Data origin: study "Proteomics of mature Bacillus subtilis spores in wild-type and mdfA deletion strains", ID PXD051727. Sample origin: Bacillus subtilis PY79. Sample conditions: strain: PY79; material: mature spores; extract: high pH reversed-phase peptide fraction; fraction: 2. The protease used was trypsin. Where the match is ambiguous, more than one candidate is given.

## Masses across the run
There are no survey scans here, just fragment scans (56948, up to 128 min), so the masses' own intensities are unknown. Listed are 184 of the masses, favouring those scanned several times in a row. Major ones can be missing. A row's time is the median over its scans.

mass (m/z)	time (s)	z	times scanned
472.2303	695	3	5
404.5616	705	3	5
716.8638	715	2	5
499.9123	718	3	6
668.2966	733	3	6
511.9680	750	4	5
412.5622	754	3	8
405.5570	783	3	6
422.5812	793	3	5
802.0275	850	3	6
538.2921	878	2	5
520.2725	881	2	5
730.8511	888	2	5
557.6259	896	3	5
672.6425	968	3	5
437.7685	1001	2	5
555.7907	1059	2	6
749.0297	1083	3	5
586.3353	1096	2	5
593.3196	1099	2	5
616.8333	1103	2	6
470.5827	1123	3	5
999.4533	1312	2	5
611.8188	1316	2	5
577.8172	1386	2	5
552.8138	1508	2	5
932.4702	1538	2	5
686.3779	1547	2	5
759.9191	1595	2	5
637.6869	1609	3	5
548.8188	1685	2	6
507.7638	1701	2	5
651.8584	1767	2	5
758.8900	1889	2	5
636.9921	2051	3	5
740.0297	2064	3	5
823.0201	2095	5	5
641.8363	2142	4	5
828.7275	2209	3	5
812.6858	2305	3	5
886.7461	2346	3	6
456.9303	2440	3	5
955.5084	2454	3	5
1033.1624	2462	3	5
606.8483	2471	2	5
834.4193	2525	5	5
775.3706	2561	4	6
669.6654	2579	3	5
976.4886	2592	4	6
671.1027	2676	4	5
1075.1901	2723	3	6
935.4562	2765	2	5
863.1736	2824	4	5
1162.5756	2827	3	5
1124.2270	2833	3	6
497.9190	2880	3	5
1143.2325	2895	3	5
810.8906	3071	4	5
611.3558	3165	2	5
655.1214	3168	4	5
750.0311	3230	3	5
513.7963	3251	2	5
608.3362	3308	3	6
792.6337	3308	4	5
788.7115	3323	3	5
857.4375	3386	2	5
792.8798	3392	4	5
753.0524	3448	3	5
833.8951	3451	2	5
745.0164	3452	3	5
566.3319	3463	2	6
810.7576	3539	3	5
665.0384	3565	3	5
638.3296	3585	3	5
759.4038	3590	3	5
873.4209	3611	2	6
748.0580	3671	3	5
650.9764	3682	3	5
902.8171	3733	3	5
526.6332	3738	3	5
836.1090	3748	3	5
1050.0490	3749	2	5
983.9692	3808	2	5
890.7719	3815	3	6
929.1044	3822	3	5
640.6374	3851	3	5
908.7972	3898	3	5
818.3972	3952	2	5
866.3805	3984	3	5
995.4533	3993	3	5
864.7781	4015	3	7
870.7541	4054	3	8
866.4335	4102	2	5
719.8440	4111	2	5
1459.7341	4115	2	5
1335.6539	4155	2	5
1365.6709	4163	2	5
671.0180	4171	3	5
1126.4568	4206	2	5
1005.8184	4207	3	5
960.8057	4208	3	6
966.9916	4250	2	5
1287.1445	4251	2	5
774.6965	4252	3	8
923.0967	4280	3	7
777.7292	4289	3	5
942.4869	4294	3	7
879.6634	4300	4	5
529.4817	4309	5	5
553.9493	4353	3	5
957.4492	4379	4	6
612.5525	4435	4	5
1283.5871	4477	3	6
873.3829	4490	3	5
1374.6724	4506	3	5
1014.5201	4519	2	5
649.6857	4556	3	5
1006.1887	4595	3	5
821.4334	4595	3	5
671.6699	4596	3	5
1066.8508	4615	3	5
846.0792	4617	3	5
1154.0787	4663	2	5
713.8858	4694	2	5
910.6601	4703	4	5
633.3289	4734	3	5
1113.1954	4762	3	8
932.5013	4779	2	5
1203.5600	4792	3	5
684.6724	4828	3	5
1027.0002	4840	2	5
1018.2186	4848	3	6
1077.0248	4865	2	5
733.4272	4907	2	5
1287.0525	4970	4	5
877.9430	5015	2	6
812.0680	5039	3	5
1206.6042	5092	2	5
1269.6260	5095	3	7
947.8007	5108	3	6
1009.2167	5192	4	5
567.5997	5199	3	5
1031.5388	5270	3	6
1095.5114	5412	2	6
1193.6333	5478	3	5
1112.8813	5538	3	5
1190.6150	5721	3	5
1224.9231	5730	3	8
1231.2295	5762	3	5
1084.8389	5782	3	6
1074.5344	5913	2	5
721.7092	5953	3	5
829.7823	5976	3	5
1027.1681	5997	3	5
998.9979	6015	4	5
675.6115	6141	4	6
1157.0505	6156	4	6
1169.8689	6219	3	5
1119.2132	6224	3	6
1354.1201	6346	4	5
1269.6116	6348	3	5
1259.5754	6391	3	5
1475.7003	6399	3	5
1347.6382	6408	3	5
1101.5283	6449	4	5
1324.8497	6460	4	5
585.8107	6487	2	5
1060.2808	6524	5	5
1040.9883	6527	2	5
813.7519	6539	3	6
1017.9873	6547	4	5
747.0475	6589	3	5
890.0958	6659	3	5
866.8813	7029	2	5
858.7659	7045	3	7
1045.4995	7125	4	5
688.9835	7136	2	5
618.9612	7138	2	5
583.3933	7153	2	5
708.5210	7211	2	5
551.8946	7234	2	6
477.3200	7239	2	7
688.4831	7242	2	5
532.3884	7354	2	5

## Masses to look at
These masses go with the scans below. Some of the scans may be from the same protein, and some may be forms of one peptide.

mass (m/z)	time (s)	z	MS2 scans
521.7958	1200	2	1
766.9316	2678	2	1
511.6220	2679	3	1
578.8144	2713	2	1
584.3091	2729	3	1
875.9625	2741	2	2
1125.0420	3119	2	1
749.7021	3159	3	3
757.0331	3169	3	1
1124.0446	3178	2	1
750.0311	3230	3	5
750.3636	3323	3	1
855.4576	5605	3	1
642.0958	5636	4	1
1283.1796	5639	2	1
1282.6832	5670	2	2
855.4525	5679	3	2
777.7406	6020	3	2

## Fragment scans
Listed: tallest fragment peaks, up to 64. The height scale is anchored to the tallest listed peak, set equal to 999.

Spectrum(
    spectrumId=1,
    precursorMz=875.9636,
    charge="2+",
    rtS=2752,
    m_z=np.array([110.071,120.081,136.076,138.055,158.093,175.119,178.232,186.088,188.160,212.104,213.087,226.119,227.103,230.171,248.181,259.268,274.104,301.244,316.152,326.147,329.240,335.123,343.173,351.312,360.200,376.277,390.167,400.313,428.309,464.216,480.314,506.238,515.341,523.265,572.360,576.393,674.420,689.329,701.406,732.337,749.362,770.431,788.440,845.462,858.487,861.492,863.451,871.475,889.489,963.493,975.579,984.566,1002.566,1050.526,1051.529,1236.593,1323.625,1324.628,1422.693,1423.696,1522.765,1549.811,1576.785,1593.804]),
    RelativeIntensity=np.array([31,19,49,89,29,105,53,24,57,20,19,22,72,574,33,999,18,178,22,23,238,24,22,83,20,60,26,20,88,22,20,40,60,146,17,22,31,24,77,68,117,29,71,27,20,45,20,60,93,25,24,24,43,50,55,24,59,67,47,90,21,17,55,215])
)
Peaks accounted for: 175.119 (y(1)) | 360.200 (y(3)) | 523.265 (y(4)) | 749.362 (y(6)) | 963.493 (y(8)) | 1050.526 (y(9)) | 1236.593 (y(11)) | 1323.625 (y(12)) | 1422.693 (y(13)) | 329.240 (b(1)) | 428.309 (b(2)) | 515.341 (b(3)) | 572.360 (b(4)) | 701.406 (b(5)) | 788.440 (b(6)) | 889.489 (b(7)) | 1002.566 (b(8)) | 158.093 (y(1)-NH3) | 343.173 (y(3)-NH3) | 506.238 (y(4)-NH3) | 732.337 (y(6)-NH3) | 770.431 (b(6)-H2O) | 871.475 (b(7)-H2O) | 984.566 (b(8)-H2O) | 301.244 (a(1)) | 400.313 (a(2)) | 861.492 (a(7)) | 274.104 (int(SGE)) | 390.167 (int(PEY)) | 136.076 (imm. Y) | 230.171 (intact tag) | 1051.529 (y(9) isotope) | 1324.628 (y(12) isotope)
Putative peptide: [TMT6plex]-VVSGESTIPEYGQR
Est. probability: 99%

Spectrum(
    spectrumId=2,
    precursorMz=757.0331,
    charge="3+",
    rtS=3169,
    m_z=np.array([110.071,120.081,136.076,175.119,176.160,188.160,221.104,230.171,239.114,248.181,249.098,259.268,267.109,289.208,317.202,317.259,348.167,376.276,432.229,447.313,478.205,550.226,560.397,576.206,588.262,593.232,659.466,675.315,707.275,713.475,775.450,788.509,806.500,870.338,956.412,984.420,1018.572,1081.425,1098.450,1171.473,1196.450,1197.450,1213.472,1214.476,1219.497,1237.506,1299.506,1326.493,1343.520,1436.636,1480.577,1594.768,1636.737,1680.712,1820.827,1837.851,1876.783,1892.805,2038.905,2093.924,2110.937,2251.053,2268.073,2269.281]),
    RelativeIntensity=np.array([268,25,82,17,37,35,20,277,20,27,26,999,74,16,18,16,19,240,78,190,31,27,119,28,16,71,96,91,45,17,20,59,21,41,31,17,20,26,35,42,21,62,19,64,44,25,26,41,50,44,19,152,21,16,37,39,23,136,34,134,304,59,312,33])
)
Peaks accounted for: none made
Putative peptide: not identified

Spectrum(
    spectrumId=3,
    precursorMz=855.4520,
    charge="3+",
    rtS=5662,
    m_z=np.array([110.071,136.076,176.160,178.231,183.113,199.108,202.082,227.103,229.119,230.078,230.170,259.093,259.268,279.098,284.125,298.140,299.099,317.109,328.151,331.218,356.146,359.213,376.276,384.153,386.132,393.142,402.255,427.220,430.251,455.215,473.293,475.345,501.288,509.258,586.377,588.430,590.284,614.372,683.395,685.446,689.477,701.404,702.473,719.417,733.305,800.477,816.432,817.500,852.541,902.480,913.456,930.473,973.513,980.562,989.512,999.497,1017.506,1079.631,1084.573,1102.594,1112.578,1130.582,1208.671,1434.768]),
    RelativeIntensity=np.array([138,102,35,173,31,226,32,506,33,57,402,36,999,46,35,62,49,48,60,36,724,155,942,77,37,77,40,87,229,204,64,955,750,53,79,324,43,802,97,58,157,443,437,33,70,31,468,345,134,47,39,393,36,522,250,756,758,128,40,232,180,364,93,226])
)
Peaks accounted for: 376.276 (y(1)) | 475.345 (y(2)) | 588.430 (y(3)) | 702.473 (y(4)) | 817.500 (y(5)) | 980.562 (y(6)) | 1079.631 (y(7)) | 1208.671 (y(8)) | 1434.768 (y(10)) | 359.213 (b(1)) | 430.251 (b(2)) | 501.288 (b(3)) | 614.372 (b(4)) | 701.404 (b(5)) | 816.432 (b(6)) | 930.473 (b(7)) | 1017.506 (b(8)) | 1130.582 (b(9)) | 685.446 (y(4)-NH3) | 800.477 (y(5)-NH3) | 683.395 (b(5)-H2O) | 913.456 (b(7)-NH3) | 999.497 (b(8)-H2O) | 1112.578 (b(9)-H2O) | 331.218 (a(1)) | 402.255 (a(2)) | 473.293 (a(3)) | 586.377 (a(4)) | 902.480 (a(7)) | 989.512 (a(8)) | 1102.594 (a(9)) | 199.108 (int(PE-CO)) | 202.082 (int(NS)) | 227.103 (int(PE)) | 229.119 (int(EV)) | 230.078 (int(N[Deamidated]N)) | 259.093 (int(EE)) | 279.098 (int(YD)) | 299.099 (int(SN[Deamidated]N-H2O)) | 317.109 (int(SN[Deamidated]N)) | 356.146 (int(PEE)) | 393.142 (int(YDN)) | 427.220 (int(SIPE)) | 455.215 (int(PEEV)) | 733.305 (int(PEEVYD)) | 136.076 (imm. Y) | 230.170 (intact tag)
Putative peptide: [TMT6plex]-EAALSN[Deamidated]NSIPEEVYDNLVK[TMT6plex]
Est. probability: 95%

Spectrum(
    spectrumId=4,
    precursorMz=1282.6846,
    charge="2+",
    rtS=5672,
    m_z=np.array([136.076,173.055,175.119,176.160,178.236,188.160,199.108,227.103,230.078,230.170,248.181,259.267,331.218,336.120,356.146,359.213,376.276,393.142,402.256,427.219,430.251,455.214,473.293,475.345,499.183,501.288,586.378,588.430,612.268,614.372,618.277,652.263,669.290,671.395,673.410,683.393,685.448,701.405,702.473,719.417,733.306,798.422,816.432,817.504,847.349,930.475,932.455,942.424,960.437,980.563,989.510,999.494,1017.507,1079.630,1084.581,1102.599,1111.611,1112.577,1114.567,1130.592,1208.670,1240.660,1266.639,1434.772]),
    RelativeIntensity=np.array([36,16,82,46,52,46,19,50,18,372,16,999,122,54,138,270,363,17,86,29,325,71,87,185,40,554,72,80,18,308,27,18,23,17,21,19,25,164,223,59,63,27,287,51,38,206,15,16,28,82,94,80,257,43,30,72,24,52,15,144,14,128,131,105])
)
The same neutral mass as scan 3, in a different charge state and at about the same time. Shared peaks include scan 3's y(2), y(3), y(4), y(5), y(6), y(7), y(8) and y(10).
Peaks accounted for: 376.276 (y(1)) | 475.345 (y(2)) | 588.430 (y(3)) | 702.473 (y(4)) | 817.504 (y(5)) | 980.563 (y(6)) | 1079.630 (y(7)) | 1208.670 (y(8)) | 1434.772 (y(10)) | 359.213 (b(1)) | 430.251 (b(2)) | 501.288 (b(3)) | 614.372 (b(4)) | 701.405 (b(5)) | 816.432 (b(6)) | 930.475 (b(7)) | 1017.507 (b(8)) | 1130.592 (b(9)) | 685.448 (y(4)-NH3) | 683.393 (b(5)-H2O) | 798.422 (b(6)-H2O) | 999.494 (b(8)-H2O) | 1112.577 (b(9)-H2O) | 331.218 (a(1)) | 402.256 (a(2)) | 473.293 (a(3)) | 586.378 (a(4)) | 673.410 (a(5)) | 989.510 (a(8)) | 1102.599 (a(9)) | 199.108 (int(PE-CO)) | 227.103 (int(PE)) | 230.078 (int(N[Deamidated]N)) | 356.146 (int(PEE)) | 393.142 (int(YDN)) | 427.219 (int(SIPE)) | 455.214 (int(PEEV)) | 618.277 (int(PEEVY)) | 733.306 (int(PEEVYD)) | 136.076 (imm. Y) | 230.170 (intact tag)
Putative peptide: [TMT6plex]-EAALSN[Deamidated]NSIPEEVYDNLVK[TMT6plex]
Est. probability: 98%

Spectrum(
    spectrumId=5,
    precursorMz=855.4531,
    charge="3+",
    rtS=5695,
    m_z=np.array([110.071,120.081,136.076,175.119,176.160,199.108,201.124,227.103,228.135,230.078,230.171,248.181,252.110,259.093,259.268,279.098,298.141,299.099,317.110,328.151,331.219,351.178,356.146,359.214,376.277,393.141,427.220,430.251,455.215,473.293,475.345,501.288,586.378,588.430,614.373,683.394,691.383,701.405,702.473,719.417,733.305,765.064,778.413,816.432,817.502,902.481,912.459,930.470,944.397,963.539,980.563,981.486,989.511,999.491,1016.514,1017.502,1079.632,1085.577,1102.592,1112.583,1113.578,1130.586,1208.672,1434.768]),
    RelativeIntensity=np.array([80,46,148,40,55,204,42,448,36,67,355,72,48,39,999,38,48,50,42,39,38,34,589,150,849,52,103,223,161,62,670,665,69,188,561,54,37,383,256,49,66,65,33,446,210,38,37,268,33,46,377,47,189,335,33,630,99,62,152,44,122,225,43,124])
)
The same precursor as scan 3. Recurring here: scan 3's y(2), y(3), y(4), y(5), y(6), y(7), y(8) and y(10).
Peaks accounted for: 376.277 (y(1)) | 475.345 (y(2)) | 588.430 (y(3)) | 702.473 (y(4)) | 817.502 (y(5)) | 980.563 (y(6)) | 1079.632 (y(7)) | 1208.672 (y(8)) | 1434.768 (y(10)) | 359.214 (b(1)) | 430.251 (b(2)) | 501.288 (b(3)) | 614.373 (b(4)) | 701.405 (b(5)) | 816.432 (b(6)) | 930.470 (b(7)) | 1017.502 (b(8)) | 1130.586 (b(9)) | 963.539 (y(6)-NH3) | 683.394 (b(5)-H2O) | 912.459 (b(7)-H2O) | 999.491 (b(8)-H2O) | 1112.583 (b(9)-H2O) | 331.219 (a(1)) | 473.293 (a(3)) | 586.378 (a(4)) | 902.481 (a(7)) | 989.511 (a(8)) | 1102.592 (a(9)) | 199.108 (int(PE-CO)) | 201.124 (int(LS)) | 227.103 (int(PE)) | 228.135 (int(NL)) | 230.078 (int(N[Deamidated]N)) | 259.093 (int(EE)) | 279.098 (int(YD)) | 299.099 (int(SN[Deamidated]N-H2O)) | 317.110 (int(SN[Deamidated]N)) | 356.146 (int(PEE)) | 393.141 (int(YDN)) | 427.220 (int(SIPE)) | 455.215 (int(PEEV)) | 733.305 (int(PEEVYD)) | 136.076 (imm. Y) | 230.171 (intact tag)
Putative peptide: [TMT6plex]-EAALSN[Deamidated]NSIPEEVYDNLVK[TMT6plex]
Est. probability: 95%

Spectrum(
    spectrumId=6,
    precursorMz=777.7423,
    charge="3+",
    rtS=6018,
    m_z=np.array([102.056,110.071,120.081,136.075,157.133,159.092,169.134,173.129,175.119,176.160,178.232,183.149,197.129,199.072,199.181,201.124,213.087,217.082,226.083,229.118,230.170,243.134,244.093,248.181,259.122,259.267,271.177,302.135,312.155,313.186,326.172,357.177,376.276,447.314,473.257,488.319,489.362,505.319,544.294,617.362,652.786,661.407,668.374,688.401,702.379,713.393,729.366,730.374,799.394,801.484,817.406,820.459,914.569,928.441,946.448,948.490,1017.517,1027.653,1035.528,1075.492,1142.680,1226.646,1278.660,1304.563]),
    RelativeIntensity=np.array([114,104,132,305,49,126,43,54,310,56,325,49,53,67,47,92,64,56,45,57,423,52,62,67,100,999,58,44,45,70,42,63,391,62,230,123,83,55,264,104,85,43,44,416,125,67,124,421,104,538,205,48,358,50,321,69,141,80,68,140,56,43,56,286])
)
Peaks accounted for: 175.119 (y(1)) | 488.319 (y(4)) | 617.362 (y(5)) | 688.401 (y(6)) | 801.484 (y(7)) | 914.569 (y(8)) | 1027.653 (y(9)) | 1142.680 (y(10)) | 473.257 (b(2)) | 544.294 (b(3)) | 730.374 (b(4)) | 817.406 (b(5)) | 946.448 (b(6)) | 1075.492 (b(7)) | 1304.563 (b(9)) | 271.177 (y(2)-NH3) | 799.394 (b(5)-H2O) | 928.441 (b(6)-H2O) | 702.379 (a(4)) | 173.129 (int(TV-CO)) | 199.072 (int(SE-H2O)) | 201.124 (int(TV)) | 217.082 (int(SE)) | 226.083 (int(EN-H2O)) | 229.118 (int(DL)) | 244.093 (int(EN)) | 302.135 (int(AET)) | 102.056 (imm. E) | 159.092 (imm. W) | 230.170 (intact tag)
Putative peptide: [TMT6plex]-QDAWSEENDLLLAETVLR
Est. probability: 99%

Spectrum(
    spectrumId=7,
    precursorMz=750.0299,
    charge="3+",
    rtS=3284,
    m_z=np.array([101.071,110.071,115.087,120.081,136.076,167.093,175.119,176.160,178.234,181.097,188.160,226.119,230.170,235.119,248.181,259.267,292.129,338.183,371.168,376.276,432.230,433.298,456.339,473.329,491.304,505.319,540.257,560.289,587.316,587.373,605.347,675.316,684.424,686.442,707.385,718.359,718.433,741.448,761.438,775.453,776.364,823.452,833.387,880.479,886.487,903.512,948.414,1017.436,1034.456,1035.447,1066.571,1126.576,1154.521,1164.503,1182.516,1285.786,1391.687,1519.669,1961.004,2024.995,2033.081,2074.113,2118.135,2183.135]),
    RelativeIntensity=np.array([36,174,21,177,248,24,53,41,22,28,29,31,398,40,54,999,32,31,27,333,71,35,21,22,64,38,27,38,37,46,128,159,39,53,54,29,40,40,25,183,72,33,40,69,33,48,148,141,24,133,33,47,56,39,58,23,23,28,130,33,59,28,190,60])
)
Peaks accounted for: 376.276 (y(1)) | 491.304 (y(2)) | 605.347 (y(3)) | 718.433 (y(4)) | 775.453 (y(5)) | 903.512 (y(6)) | 1066.571 (y(7)) | 432.230 (b(2)) | 560.289 (b(3)) | 675.316 (b(4)) | 776.364 (b(5)) | 833.387 (b(6)) | 948.414 (b(7)) | 1035.447 (b(8)) | 1182.516 (b(9)) | 886.487 (y(6)-NH3) | 1017.436 (b(8)-H2O) | 1164.503 (b(9)-H2O) | 1154.521 (a(9)) | 101.071 (imm. Q) | 120.081 (imm. F) | 136.076 (imm. Y) | 230.170 (intact tag)
Putative peptide: [TMT6plex]-SDQDTGN[Deamidated]SFYQGLNDK[TMT6plex]
Est. probability: 99%

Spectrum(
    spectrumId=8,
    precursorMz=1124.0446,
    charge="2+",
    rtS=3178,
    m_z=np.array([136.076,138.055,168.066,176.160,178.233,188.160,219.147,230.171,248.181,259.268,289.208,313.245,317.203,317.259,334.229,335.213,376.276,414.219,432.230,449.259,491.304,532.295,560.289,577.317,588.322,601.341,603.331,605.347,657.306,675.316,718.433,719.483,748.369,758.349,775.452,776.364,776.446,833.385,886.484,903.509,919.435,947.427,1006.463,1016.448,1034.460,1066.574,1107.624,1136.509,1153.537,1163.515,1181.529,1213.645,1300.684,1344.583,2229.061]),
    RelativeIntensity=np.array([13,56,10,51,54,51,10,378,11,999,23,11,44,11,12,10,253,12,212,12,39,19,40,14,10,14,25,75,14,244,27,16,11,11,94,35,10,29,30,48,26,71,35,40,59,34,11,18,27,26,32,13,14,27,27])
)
Relative to scan 7, this peptide measures about 0.99 Da lighter. Recurring here: that scan's b(6), y(1), y(2), y(3), y(4), y(5), y(6) and y(7). Moved by the same mass: scan 7's b(7) to 947.427, b(8) to 1034.460, b(9) to 1181.529.
Peaks accounted for: 376.276 (y(1)) | 491.304 (y(2)) | 605.347 (y(3)) | 718.433 (y(4)) | 775.452 (y(5)) | 903.509 (y(6)) | 1066.574 (y(7)) | 1213.645 (y(8)) | 1300.684 (y(9)) | 317.203 (b(1)) | 432.230 (b(2)) | 560.289 (b(3)) | 675.316 (b(4)) | 776.364 (b(5)) | 833.385 (b(6)) | 947.427 (b(7)) | 1034.460 (b(8)) | 1181.529 (b(9)) | 1344.583 (b(10)) | 588.322 (y(3)-NH3) | 886.484 (y(6)-NH3) | 414.219 (b(2)-H2O) | 657.306 (b(4)-H2O) | 758.349 (b(5)-H2O) | 1016.448 (b(8)-H2O) | 1163.515 (b(9)-H2O) | 289.208 (a(1)) | 532.295 (a(3)) | 748.369 (a(5)) | 919.435 (a(7)) | 1006.463 (a(8)) | 1153.537 (a(9)) | 136.076 (imm. Y) | 230.171 (intact tag)
Putative peptide: [TMT6plex]-SDQDTGNSFYQGLNDK[TMT6plex]
Est. probability: 90%

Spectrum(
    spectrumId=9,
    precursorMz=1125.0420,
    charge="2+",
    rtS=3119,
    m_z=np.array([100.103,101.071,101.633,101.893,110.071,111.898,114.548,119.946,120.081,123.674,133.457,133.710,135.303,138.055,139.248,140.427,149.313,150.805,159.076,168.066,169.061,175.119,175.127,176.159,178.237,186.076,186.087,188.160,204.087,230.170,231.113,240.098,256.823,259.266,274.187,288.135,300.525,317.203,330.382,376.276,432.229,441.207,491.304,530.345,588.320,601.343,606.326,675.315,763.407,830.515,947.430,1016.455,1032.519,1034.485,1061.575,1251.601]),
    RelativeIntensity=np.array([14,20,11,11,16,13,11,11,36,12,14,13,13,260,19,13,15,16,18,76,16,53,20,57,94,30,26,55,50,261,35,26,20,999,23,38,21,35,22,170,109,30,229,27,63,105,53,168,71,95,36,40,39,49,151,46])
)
Peaks accounted for: 376.276 (y(1)) | 491.304 (y(2)) | 606.326 (y(3)) | 317.203 (b(1)) | 432.229 (b(2)) | 675.315 (b(4)) | 947.430 (b(7)) | 588.320 (y(3)-H2O) | 1016.455 (b(8)-H2O) | 101.071 (imm. Q) | 120.081 (imm. F) | 230.170 (intact tag)
Putative peptide: [TMT6plex]-SDQDTGNSFYQGLN[Deamidated]DK[TMT6plex] selected as M+1
Est. probability: 70%

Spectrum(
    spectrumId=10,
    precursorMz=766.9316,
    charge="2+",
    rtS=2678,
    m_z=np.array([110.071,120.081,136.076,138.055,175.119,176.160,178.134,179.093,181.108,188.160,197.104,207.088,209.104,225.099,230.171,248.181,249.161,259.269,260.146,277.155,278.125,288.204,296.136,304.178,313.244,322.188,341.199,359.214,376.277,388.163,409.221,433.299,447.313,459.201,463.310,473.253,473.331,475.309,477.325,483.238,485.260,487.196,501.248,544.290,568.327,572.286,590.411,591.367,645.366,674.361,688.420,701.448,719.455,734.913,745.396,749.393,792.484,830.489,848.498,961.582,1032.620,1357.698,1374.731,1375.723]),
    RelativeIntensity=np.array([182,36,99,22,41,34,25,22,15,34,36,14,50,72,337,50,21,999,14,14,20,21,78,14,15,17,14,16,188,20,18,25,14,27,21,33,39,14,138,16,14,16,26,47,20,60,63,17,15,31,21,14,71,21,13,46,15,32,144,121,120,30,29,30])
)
Peaks accounted for: 376.277 (y(1)) | 477.325 (y(2)) | 590.411 (y(3)) | 719.455 (y(4)) | 848.498 (y(5)) | 961.582 (y(6)) | 1032.620 (y(7)) | 277.155 (b(2)) | 501.248 (b(4)) | 572.286 (b(5)) | 701.448 (y(4)-H2O) | 830.489 (y(5)-H2O) | 483.238 (b(4)-H2O) | 249.161 (a(2)) | 473.253 (a(4)) | 544.290 (a(5)) | 278.125 (int(SHA-H2O)) | 296.136 (int(SHA)) | 322.188 (int(HAI)) | 388.163 (int(YSH)) | 409.221 (int(SHAI)) | 459.201 (int(YSHA)) | 485.260 (int(IEEI)) | 110.071 (imm. H) | 136.076 (imm. Y) | 230.171 (intact tag)
Putative peptide: LYSHAIEEITK[TMT6plex]
Est. probability: 99%

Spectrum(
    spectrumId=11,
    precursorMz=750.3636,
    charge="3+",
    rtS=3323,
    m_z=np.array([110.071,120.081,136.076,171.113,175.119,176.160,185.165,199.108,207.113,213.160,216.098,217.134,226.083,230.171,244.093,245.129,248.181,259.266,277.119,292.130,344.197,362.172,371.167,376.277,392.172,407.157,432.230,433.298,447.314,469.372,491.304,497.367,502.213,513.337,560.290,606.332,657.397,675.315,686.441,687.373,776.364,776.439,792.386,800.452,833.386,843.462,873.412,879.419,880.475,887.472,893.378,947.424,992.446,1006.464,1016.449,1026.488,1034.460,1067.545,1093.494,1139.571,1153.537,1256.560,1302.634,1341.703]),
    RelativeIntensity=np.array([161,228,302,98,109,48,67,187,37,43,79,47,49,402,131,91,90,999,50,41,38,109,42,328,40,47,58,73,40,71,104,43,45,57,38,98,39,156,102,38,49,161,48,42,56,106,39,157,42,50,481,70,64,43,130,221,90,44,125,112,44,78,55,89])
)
Peaks accounted for: 376.277 (y(1)) | 491.304 (y(2)) | 606.332 (y(3)) | 776.439 (y(5)) | 432.230 (b(2)) | 560.290 (b(3)) | 675.315 (b(4)) | 776.364 (b(5)) | 833.386 (b(6)) | 947.424 (b(7)) | 1034.460 (b(8)) | 887.472 (y(6)-NH3) | 1016.449 (b(8)-H2O) | 1006.464 (a(8)) | 120.081 (imm. F) | 136.076 (imm. Y) | 230.171 (intact tag)
Putative peptide: [TMT6plex]-SDQDTGNSFYQGLN[Deamidated]DK[TMT6plex] selected as M+1
Est. probability: 90%

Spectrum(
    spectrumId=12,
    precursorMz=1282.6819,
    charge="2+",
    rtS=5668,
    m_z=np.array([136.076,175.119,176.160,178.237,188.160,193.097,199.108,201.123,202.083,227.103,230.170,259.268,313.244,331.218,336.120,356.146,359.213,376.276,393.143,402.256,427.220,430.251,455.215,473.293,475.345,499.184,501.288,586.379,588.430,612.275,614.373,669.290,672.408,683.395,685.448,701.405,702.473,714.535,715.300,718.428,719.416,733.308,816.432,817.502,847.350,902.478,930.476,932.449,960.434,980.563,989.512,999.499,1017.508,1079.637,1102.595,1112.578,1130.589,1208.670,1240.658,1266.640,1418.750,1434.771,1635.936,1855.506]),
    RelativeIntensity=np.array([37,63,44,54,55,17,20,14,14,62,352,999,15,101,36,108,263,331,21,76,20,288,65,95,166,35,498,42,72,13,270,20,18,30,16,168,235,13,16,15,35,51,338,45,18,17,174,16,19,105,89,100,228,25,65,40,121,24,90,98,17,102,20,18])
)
The same precursor as scan 4 and at about the same time. Shared peaks include that scan's y(2), y(3), y(4), y(5), y(6), y(7), y(8) and y(10).
Peaks accounted for: 376.276 (y(1)) | 475.345 (y(2)) | 588.430 (y(3)) | 702.473 (y(4)) | 817.502 (y(5)) | 980.563 (y(6)) | 1079.637 (y(7)) | 1208.670 (y(8)) | 1434.771 (y(10)) | 359.213 (b(1)) | 430.251 (b(2)) | 501.288 (b(3)) | 614.373 (b(4)) | 701.405 (b(5)) | 816.432 (b(6)) | 930.476 (b(7)) | 1017.508 (b(8)) | 1130.589 (b(9)) | 685.448 (y(4)-NH3) | 683.395 (b(5)-H2O) | 999.499 (b(8)-H2O) | 1112.578 (b(9)-H2O) | 331.218 (a(1)) | 402.256 (a(2)) | 473.293 (a(3)) | 586.379 (a(4)) | 902.478 (a(7)) | 989.512 (a(8)) | 1102.595 (a(9)) | 199.108 (int(PE-CO)) | 201.123 (int(LS)) | 202.083 (int(NS)) | 227.103 (int(PE)) | 356.146 (int(PEE)) | 393.143 (int(YDN)) | 427.220 (int(SIPE)) | 455.215 (int(PEEV)) | 733.308 (int(PEEVYD)) | 136.076 (imm. Y) | 230.170 (intact tag)
Putative peptide: [TMT6plex]-EAALSN[Deamidated]NSIPEEVYDNLVK[TMT6plex]
Est. probability: 95%

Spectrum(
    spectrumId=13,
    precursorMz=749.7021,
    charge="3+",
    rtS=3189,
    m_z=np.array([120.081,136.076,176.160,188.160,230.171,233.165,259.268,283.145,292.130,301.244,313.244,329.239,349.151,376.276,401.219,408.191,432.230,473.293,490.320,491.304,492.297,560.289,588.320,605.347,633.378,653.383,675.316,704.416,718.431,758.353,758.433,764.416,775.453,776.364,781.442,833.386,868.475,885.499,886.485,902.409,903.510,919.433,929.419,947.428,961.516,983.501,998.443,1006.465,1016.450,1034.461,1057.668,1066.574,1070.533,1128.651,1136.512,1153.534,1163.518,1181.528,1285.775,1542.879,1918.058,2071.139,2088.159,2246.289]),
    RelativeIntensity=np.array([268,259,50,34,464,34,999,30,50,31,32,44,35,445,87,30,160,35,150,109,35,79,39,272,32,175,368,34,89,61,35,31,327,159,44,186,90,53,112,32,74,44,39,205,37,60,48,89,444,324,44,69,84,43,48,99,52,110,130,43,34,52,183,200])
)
The same neutral mass as scan 8, in a different charge state and at about the same time. Recurring here: scan 8's b(9), y(1), y(2), y(3), y(4), y(5), y(6) and y(7).
Peaks accounted for: 376.276 (y(1)) | 491.304 (y(2)) | 605.347 (y(3)) | 718.431 (y(4)) | 775.453 (y(5)) | 903.510 (y(6)) | 1066.574 (y(7)) | 432.230 (b(2)) | 560.289 (b(3)) | 675.316 (b(4)) | 776.364 (b(5)) | 833.386 (b(6)) | 947.428 (b(7)) | 1034.461 (b(8)) | 1181.528 (b(9)) | 473.293 (y(2)-H2O) | 588.320 (y(3)-NH3) | 758.433 (y(5)-NH3) | 885.499 (y(6)-H2O) | 886.485 (y(6)-NH3) | 758.353 (b(5)-H2O) | 929.419 (b(7)-H2O) | 1016.450 (b(8)-H2O) | 1163.518 (b(9)-H2O) | 919.433 (a(7)) | 1006.465 (a(8)) | 1153.534 (a(9)) | 292.130 (int(YQ)) | 349.151 (int(NSF)) | 120.081 (imm. F) | 136.076 (imm. Y) | 230.171 (intact tag)
Putative peptide: [TMT6plex]-SDQDTGNSFYQGLNDK[TMT6plex]
Est. probability: 99%
Probably co-isolated: [TMT6plex]-VIEK[TMT6plex]ELDEQAQEK[TMT6plex], charge 3, m/z 749.43; its peaks: 633.378 (y(3)) | 704.416 (y(4)) | 961.516 (y(6)) | 1057.668 (b(5)) | 1285.775 (b(7)) | 1542.879 (b(9)) | 1918.058 (y(12))

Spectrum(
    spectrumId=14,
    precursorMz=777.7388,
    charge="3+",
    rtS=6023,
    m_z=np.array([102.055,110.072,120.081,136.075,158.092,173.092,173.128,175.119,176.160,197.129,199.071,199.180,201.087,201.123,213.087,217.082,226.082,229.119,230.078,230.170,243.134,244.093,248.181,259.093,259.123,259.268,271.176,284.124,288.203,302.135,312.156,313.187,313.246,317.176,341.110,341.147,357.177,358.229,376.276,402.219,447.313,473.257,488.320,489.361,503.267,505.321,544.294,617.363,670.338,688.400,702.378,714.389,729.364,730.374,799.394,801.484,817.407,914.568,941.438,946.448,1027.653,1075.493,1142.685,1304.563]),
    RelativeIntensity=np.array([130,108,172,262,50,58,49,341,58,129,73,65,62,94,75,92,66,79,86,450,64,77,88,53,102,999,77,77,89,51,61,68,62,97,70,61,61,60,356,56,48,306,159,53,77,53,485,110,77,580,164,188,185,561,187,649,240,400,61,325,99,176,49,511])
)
The same precursor as scan 6 and at about the same time. The peaks in common include scan 6's y(1), y(4), y(5), y(6), y(7), y(8), y(9) and y(10).
Peaks accounted for: 175.119 (y(1)) | 288.203 (y(2)) | 488.320 (y(4)) | 617.363 (y(5)) | 688.400 (y(6)) | 801.484 (y(7)) | 914.568 (y(8)) | 1027.653 (y(9)) | 1142.685 (y(10)) | 358.229 (b(1)) | 473.257 (b(2)) | 544.294 (b(3)) | 730.374 (b(4)) | 817.407 (b(5)) | 946.448 (b(6)) | 1075.493 (b(7)) | 1304.563 (b(9)) | 158.092 (y(1)-NH3) | 271.176 (y(2)-NH3) | 505.321 (y(9)-H2O++) | 799.394 (b(5)-H2O) | 702.378 (a(4)) | 173.092 (int(AE-CO)) | 173.128 (int(TV-CO)) | 199.071 (int(SE-H2O)) | 201.087 (int(AE)) | 201.123 (int(TV)) | 217.082 (int(SE)) | 226.082 (int(EN-H2O)) | 229.119 (int(DL)) | 230.078 (int(ND)) | 244.093 (int(EN)) | 259.093 (int(EE)) | 284.124 (int(AET-H2O)) | 302.135 (int(AET)) | 102.055 (imm. E) | 230.170 (intact tag)
Putative peptide: [TMT6plex]-QDAWSEENDLLLAETVLR
Est. probability: 99%

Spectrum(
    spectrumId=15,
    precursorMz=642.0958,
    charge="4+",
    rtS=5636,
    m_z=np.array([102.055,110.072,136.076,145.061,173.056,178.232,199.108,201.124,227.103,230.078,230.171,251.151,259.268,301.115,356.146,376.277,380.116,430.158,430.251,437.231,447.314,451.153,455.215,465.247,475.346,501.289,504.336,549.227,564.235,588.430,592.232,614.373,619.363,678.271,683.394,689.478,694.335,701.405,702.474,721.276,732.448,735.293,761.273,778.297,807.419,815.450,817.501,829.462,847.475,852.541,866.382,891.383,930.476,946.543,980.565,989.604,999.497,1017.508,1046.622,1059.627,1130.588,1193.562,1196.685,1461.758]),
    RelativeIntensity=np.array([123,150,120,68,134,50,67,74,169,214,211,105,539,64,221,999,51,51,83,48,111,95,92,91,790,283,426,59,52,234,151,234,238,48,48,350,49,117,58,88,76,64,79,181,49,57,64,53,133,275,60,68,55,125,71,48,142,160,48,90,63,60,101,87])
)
Peaks accounted for: 376.277 (y(1)) | 475.346 (y(2)) | 588.430 (y(3)) | 702.474 (y(4)) | 817.501 (y(5)) | 980.565 (y(6)) | 430.251 (b(2)) | 501.289 (b(3)) | 614.373 (b(4)) | 701.405 (b(5)) | 815.450 (b(6)) | 930.476 (b(7)) | 1017.508 (b(8)) | 1130.588 (b(9)) | 683.394 (b(5)-H2O) | 999.497 (b(8)-H2O) | 356.146 (int(PEE)) | 455.215 (int(PEEV)) | 102.055 (imm. E) | 136.076 (imm. Y) | 230.171 (intact tag)
Putative peptide: [TMT6plex]-EAALSNN[Deamidated]SIPEEVYDNLVK[TMT6plex] selected as M+1
Est. probability: 85%

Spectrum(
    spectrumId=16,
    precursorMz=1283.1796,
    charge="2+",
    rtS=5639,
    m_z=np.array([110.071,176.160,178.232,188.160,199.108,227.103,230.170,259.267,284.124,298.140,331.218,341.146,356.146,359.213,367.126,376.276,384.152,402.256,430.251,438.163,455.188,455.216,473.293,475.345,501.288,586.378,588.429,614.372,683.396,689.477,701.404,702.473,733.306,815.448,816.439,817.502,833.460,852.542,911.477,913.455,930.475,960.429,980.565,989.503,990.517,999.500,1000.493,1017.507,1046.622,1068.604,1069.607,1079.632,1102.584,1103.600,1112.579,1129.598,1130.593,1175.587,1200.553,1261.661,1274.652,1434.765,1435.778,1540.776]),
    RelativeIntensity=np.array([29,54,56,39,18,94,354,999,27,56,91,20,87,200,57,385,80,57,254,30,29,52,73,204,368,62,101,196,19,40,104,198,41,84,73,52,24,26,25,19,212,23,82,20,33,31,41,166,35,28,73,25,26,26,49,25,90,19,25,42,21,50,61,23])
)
Peaks accounted for: 376.276 (y(1)) | 475.345 (y(2)) | 588.429 (y(3)) | 702.473 (y(4)) | 817.502 (y(5)) | 980.565 (y(6)) | 1079.632 (y(7)) | 1434.765 (y(10)) | 359.213 (b(1)) | 430.251 (b(2)) | 501.288 (b(3)) | 614.372 (b(4)) | 701.404 (b(5)) | 815.448 (b(6)) | 930.475 (b(7)) | 1017.507 (b(8)) | 1130.593 (b(9)) | 683.396 (b(5)-H2O) | 913.455 (b(7)-NH3) | 999.500 (b(8)-H2O) | 1112.579 (b(9)-H2O) | 331.218 (a(1)) | 402.256 (a(2)) | 473.293 (a(3)) | 586.378 (a(4)) | 199.108 (int(PE-CO)) | 227.103 (int(PE)) | 356.146 (int(PEE)) | 455.216 (int(PEEV)) | 733.306 (int(PEEVYD)) | 230.170 (intact tag) | 1435.778 (y(10) isotope)
Putative peptide: [TMT6plex]-EAALSNN[Deamidated]SIPEEVYDNLVK[TMT6plex] selected as M+1
Est. probability: 70%
Could also be: [TMT6plex]-EAALSN[Deamidated]NSIPEEVYDNLVK[TMT6plex] selected as M+1, 20%

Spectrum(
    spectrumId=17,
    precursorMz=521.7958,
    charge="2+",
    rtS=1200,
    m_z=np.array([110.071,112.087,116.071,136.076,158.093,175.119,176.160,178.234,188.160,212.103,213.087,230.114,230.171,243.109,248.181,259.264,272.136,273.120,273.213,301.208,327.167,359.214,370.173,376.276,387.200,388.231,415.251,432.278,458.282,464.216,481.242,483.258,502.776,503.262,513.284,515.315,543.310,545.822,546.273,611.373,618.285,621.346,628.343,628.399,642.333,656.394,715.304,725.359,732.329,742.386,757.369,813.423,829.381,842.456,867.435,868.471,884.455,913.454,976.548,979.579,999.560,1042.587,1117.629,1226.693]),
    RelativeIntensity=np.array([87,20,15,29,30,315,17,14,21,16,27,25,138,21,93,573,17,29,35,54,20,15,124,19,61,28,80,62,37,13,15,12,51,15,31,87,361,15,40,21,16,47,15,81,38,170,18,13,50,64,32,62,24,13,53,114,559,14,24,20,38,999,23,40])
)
Peaks accounted for: 175.119 (y(1)) | 387.200 (y(3)) | 628.343 (y(5)) | 742.386 (y(6)) | 301.208 (b(1)) | 415.251 (b(2)) | 543.310 (b(3)) | 656.394 (b(4)) | 868.471 (b(6)) | 158.093 (y(1)-NH3) | 272.136 (y(2)-H2O) | 273.120 (y(2)-NH3) | 370.173 (y(3)-NH3) | 483.258 (y(4)-NH3) | 725.359 (y(6)-NH3) | 273.213 (a(1)) | 515.315 (a(3)) | 628.399 (a(4)) | 513.284 (precursor-NH3++) | 1042.587 (precursor) | 112.087 (imm. R-NH3) | 230.171 (intact tag)
Putative peptide: [TMT6plex]-ANQLPDR
Est. probability: 99%

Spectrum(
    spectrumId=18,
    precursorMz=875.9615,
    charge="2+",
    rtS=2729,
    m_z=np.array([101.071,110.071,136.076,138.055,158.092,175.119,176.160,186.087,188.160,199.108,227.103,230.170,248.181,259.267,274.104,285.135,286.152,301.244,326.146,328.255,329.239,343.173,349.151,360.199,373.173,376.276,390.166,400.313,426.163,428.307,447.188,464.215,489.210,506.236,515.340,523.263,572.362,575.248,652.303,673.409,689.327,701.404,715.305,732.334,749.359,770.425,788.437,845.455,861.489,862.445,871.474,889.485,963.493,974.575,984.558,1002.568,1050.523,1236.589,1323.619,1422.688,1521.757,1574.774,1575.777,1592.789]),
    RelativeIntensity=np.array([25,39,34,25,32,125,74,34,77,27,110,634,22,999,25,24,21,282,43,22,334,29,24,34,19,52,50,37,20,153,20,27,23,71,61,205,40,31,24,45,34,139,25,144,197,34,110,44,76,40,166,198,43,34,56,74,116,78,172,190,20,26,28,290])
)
Same precursor as scan 1 and at about the same time. The peaks in common include that scan's y(3), y(4), y(6), y(8), y(9), y(11), y(12) and y(13).
Peaks accounted for: 175.119 (y(1)) | 360.199 (y(3)) | 523.263 (y(4)) | 652.303 (y(5)) | 749.359 (y(6)) | 862.445 (y(7)) | 963.493 (y(8)) | 1050.523 (y(9)) | 1236.589 (y(11)) | 1323.619 (y(12)) | 1422.688 (y(13)) | 329.239 (b(1)) | 428.307 (b(2)) | 515.340 (b(3)) | 572.362 (b(4)) | 701.404 (b(5)) | 788.437 (b(6)) | 889.485 (b(7)) | 1002.568 (b(8)) | 158.092 (y(1)-NH3) | 286.152 (y(2)-NH3) | 343.173 (y(3)-NH3) | 506.236 (y(4)-NH3) | 732.334 (y(6)-NH3) | 770.425 (b(6)-H2O) | 871.474 (b(7)-H2O) | 984.558 (b(8)-H2O) | 301.244 (a(1)) | 400.313 (a(2)) | 673.409 (a(5)) | 861.489 (a(7)) | 974.575 (a(8)) | 186.087 (int(GQ)) | 199.108 (int(PE-CO)) | 227.103 (int(PE)) | 274.104 (int(SGE)) | 349.151 (int(YGQ)) | 373.173 (int(VSGE)) | 390.166 (int(PEY)) | 447.188 (int(PEYG)) | 575.248 (int(PEYGQ)) | 101.071 (imm. Q) | 136.076 (imm. Y) | 230.170 (intact tag)
Putative peptide: [TMT6plex]-VVSGESTIPEYGQR
Est. probability: 99%

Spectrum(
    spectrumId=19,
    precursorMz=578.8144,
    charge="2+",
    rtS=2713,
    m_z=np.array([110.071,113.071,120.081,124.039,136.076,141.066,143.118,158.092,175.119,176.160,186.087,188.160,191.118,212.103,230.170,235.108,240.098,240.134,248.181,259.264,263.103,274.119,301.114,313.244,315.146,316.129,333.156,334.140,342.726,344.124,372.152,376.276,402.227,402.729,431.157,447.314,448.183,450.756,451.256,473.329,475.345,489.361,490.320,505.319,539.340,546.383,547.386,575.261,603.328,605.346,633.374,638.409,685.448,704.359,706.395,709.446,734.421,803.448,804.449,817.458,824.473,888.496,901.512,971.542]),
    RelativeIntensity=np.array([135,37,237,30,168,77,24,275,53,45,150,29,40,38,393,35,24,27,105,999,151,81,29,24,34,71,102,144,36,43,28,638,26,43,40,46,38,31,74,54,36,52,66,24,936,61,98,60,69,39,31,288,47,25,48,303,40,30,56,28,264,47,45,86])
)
Peaks accounted for: 376.276 (y(1)) | 539.340 (y(2)) | 638.409 (y(3)) | 709.446 (y(4)) | 824.473 (y(5)) | 971.542 (y(6)) | 186.087 (b(2)) | 333.156 (b(3)) | 448.183 (b(4)) | 315.146 (b(3)-H2O) | 316.129 (b(3)-NH3) | 431.157 (b(4)-NH3) | 158.092 (a(2)) | 235.108 (int(FD-CO)) | 263.103 (int(FD)) | 334.140 (int(AFD)) | 120.081 (imm. F) | 136.076 (imm. Y) | 230.170 (intact tag)
Putative peptide: NAFDAVYK[TMT6plex]
Est. probability: 99%

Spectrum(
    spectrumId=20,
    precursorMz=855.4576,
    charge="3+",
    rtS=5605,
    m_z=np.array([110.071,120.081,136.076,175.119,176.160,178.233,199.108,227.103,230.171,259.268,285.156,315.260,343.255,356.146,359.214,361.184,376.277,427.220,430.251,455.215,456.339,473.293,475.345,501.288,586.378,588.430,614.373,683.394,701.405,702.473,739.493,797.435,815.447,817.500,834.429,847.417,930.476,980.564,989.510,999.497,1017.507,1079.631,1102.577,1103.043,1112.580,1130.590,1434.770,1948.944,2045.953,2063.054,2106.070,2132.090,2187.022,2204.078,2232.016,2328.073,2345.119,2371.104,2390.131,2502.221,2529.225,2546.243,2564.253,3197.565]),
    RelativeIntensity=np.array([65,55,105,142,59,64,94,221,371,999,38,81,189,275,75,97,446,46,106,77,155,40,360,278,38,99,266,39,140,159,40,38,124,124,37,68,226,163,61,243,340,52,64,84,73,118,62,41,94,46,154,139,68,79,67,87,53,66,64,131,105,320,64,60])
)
Same neutral mass as scan 12, in a different charge state. A modification may sit on another residue here, which would move the fragments between the two sites. The peaks in common include that scan's y(1), y(2), y(3), y(4), y(5), y(6), y(7) and y(10).
Peaks accounted for: 376.277 (y(1)) | 475.345 (y(2)) | 588.430 (y(3)) | 702.473 (y(4)) | 817.500 (y(5)) | 980.564 (y(6)) | 1079.631 (y(7)) | 1434.770 (y(10)) | 359.214 (b(1)) | 430.251 (b(2)) | 501.288 (b(3)) | 614.373 (b(4)) | 701.405 (b(5)) | 815.447 (b(6)) | 930.476 (b(7)) | 1017.507 (b(8)) | 1130.590 (b(9)) | 683.394 (b(5)-H2O) | 797.435 (b(6)-H2O) | 999.497 (b(8)-H2O) | 1112.580 (b(9)-H2O) | 473.293 (a(3)) | 586.378 (a(4)) | 989.510 (a(8)) | 199.108 (int(PE-CO)) | 227.103 (int(PE)) | 356.146 (int(PEE)) | 427.220 (int(SIPE)) | 455.215 (int(PEEV)) | 136.076 (imm. Y) | 230.171 (intact tag)
Putative peptide: [TMT6plex]-EAALSNN[Deamidated]SIPEEVYDNLVK[TMT6plex]
Est. probability: 99%

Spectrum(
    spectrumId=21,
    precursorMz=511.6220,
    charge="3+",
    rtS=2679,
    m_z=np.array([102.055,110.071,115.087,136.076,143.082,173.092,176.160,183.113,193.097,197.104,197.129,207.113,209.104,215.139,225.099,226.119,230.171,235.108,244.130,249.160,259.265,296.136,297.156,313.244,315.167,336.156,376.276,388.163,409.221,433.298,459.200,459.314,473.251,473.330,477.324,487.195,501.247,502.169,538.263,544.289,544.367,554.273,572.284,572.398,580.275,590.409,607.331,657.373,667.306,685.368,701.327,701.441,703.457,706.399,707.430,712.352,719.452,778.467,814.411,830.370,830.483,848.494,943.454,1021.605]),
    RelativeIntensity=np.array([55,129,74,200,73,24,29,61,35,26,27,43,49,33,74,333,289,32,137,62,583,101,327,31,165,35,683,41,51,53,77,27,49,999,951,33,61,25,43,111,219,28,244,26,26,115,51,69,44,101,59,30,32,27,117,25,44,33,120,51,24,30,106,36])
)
Same neutral mass as scan 10, in a different charge state and at about the same time. Recurring here: that scan's b(4), b(5), y(1), y(2), y(3), y(4) and y(5).
Peaks accounted for: 376.276 (y(1)) | 477.324 (y(2)) | 590.409 (y(3)) | 719.452 (y(4)) | 848.494 (y(5)) | 501.247 (b(4)) | 572.284 (b(5)) | 685.368 (b(6)) | 814.411 (b(7)) | 943.454 (b(8)) | 459.314 (y(2)-H2O) | 572.398 (y(3)-H2O) | 701.441 (y(4)-H2O) | 830.483 (y(5)-H2O) | 554.273 (b(5)-H2O) | 249.160 (a(2)) | 473.251 (a(4)) | 544.289 (a(5)) | 657.373 (a(6)) | 296.136 (int(SHA)) | 388.163 (int(YSH)) | 409.221 (int(SHAI)) | 459.200 (int(YSHA)) | 102.055 (imm. E) | 110.071 (imm. H) | 136.076 (imm. Y) | 230.171 (intact tag)
Putative peptide: LYSHAIEEITK[TMT6plex]
Est. probability: 99%

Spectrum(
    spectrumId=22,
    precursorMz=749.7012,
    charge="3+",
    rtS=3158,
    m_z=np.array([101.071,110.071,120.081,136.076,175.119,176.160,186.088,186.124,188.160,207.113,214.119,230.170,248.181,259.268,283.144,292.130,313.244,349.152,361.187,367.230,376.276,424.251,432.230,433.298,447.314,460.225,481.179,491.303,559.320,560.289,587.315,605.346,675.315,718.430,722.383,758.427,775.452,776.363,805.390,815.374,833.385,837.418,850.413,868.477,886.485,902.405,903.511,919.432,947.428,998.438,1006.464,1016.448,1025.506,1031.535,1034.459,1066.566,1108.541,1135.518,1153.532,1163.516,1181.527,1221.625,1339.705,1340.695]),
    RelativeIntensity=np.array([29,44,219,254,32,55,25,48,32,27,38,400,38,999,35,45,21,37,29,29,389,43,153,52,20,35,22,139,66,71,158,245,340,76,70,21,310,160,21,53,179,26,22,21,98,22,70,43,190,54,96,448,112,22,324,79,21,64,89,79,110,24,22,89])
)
Same precursor as scan 13. Recurring here: that scan's b(9), y(1), y(2), y(3), y(4), y(5), y(6) and y(7).
Peaks accounted for: 376.276 (y(1)) | 491.303 (y(2)) | 605.346 (y(3)) | 718.430 (y(4)) | 775.452 (y(5)) | 903.511 (y(6)) | 1066.566 (y(7)) | 432.230 (b(2)) | 560.289 (b(3)) | 675.315 (b(4)) | 776.363 (b(5)) | 833.385 (b(6)) | 947.428 (b(7)) | 1034.459 (b(8)) | 1181.527 (b(9)) | 758.427 (y(5)-NH3) | 886.485 (y(6)-NH3) | 815.374 (b(6)-H2O) | 1016.448 (b(8)-H2O) | 1163.516 (b(9)-H2O) | 805.390 (a(6)) | 919.432 (a(7)) | 1006.464 (a(8)) | 1153.532 (a(9)) | 186.088 (int(QG)) | 292.130 (int(YQ)) | 349.152 (int(NSF)) | 101.071 (imm. Q) | 120.081 (imm. F) | 136.076 (imm. Y) | 230.170 (intact tag)
Putative peptide: [TMT6plex]-SDQDTGNSFYQGLNDK[TMT6plex]
Est. probability: 99%

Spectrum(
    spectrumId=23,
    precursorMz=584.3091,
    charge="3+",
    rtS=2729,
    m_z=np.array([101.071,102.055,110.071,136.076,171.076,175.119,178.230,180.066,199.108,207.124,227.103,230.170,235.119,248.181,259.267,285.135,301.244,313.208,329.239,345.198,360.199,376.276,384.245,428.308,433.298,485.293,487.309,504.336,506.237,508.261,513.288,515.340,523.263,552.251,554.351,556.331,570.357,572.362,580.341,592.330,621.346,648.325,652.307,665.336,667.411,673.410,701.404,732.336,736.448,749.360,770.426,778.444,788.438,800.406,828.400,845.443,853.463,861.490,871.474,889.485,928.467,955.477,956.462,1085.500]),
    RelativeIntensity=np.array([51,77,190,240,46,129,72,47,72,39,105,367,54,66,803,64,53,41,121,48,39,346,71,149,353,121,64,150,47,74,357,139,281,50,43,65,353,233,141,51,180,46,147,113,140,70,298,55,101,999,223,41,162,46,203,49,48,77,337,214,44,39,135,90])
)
Same neutral mass as scan 18, in a different charge state and at about the same time. The peaks in common include scan 18's b(5), b(6), b(7), y(1), y(3), y(4), y(5) and y(6).
Peaks accounted for: 175.119 (y(1)) | 360.199 (y(3)) | 523.263 (y(4)) | 652.307 (y(5)) | 749.360 (y(6)) | 329.239 (b(1)) | 428.308 (b(2)) | 515.340 (b(3)) | 572.362 (b(4)) | 701.404 (b(5)) | 788.438 (b(6)) | 889.485 (b(7)) | 506.237 (y(4)-NH3) | 732.336 (y(6)-NH3) | 554.351 (b(4)-H2O) | 770.426 (b(6)-H2O) | 871.474 (b(7)-H2O) | 301.244 (a(1)) | 673.410 (a(5)) | 861.490 (a(7)) | 199.108 (int(PE-CO)) | 227.103 (int(PE)) | 101.071 (imm. Q) | 102.055 (imm. E) | 136.076 (imm. Y) | 230.170 (intact tag)
Putative peptide: [TMT6plex]-VVSGESTIPEYGQR
Est. probability: 99%

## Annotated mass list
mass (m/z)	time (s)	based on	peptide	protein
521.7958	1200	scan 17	[TMT6plex]-ANQLPDR	pepF
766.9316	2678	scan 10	LYSHAIEEITK[TMT6plex]	pepF
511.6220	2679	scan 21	LYSHAIEEITK[TMT6plex]	pepF
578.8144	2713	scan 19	NAFDAVYK[TMT6plex]	pepF
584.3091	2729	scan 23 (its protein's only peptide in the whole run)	[TMT6plex]-VVSGESTIPEYGQR	mgfK (rests on one peptide)
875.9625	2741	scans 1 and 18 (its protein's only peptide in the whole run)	[TMT6plex]-VVSGESTIPEYGQR	mgfK (rests on one peptide)
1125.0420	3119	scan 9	[TMT6plex]-SDQDTGNSFYQGLN[Deamidated]DK[TMT6plex] selected as M+1 (uncertain)	pepF, if the peptide is right
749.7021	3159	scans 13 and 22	[TMT6plex]-SDQDTGNSFYQGLNDK[TMT6plex]	pepF
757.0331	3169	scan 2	not assigned	-
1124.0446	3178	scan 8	[TMT6plex]-SDQDTGNSFYQGLNDK[TMT6plex]	pepF
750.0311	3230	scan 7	[TMT6plex]-SDQDTGN[Deamidated]SFYQGLNDK[TMT6plex]	pepF
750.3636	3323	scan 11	[TMT6plex]-SDQDTGNSFYQGLN[Deamidated]DK[TMT6plex] selected as M+1	pepF
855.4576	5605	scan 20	[TMT6plex]-EAALSNN[Deamidated]SIPEEVYDNLVK[TMT6plex]	pepF
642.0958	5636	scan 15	[TMT6plex]-EAALSNN[Deamidated]SIPEEVYDNLVK[TMT6plex] selected as M+1	pepF
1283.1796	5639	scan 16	[TMT6plex]-EAALSNN[Deamidated]SIPEEVYDNLVK[TMT6plex] selected as M+1 (uncertain)	pepF
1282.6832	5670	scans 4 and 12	[TMT6plex]-EAALSN[Deamidated]NSIPEEVYDNLVK[TMT6plex]	pepF
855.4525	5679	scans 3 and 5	[TMT6plex]-EAALSN[Deamidated]NSIPEEVYDNLVK[TMT6plex]	pepF
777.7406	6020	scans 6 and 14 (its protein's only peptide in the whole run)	[TMT6plex]-QDAWSEENDLLLAETVLR	rsfA (rests on one peptide)

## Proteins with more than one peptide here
- Scans 3, 4, 5, 7, 8, 10, 11, 12, 13, 15, 16, 17, 19, 20, 21 and 22: 5 peptides of Oligopeptidase PepF (pepF, O31605). These scans cover residues 68-74, 148-163, 202-212, 282-289 and 323-341 of its 670 residues. Scan 9 may belong here too.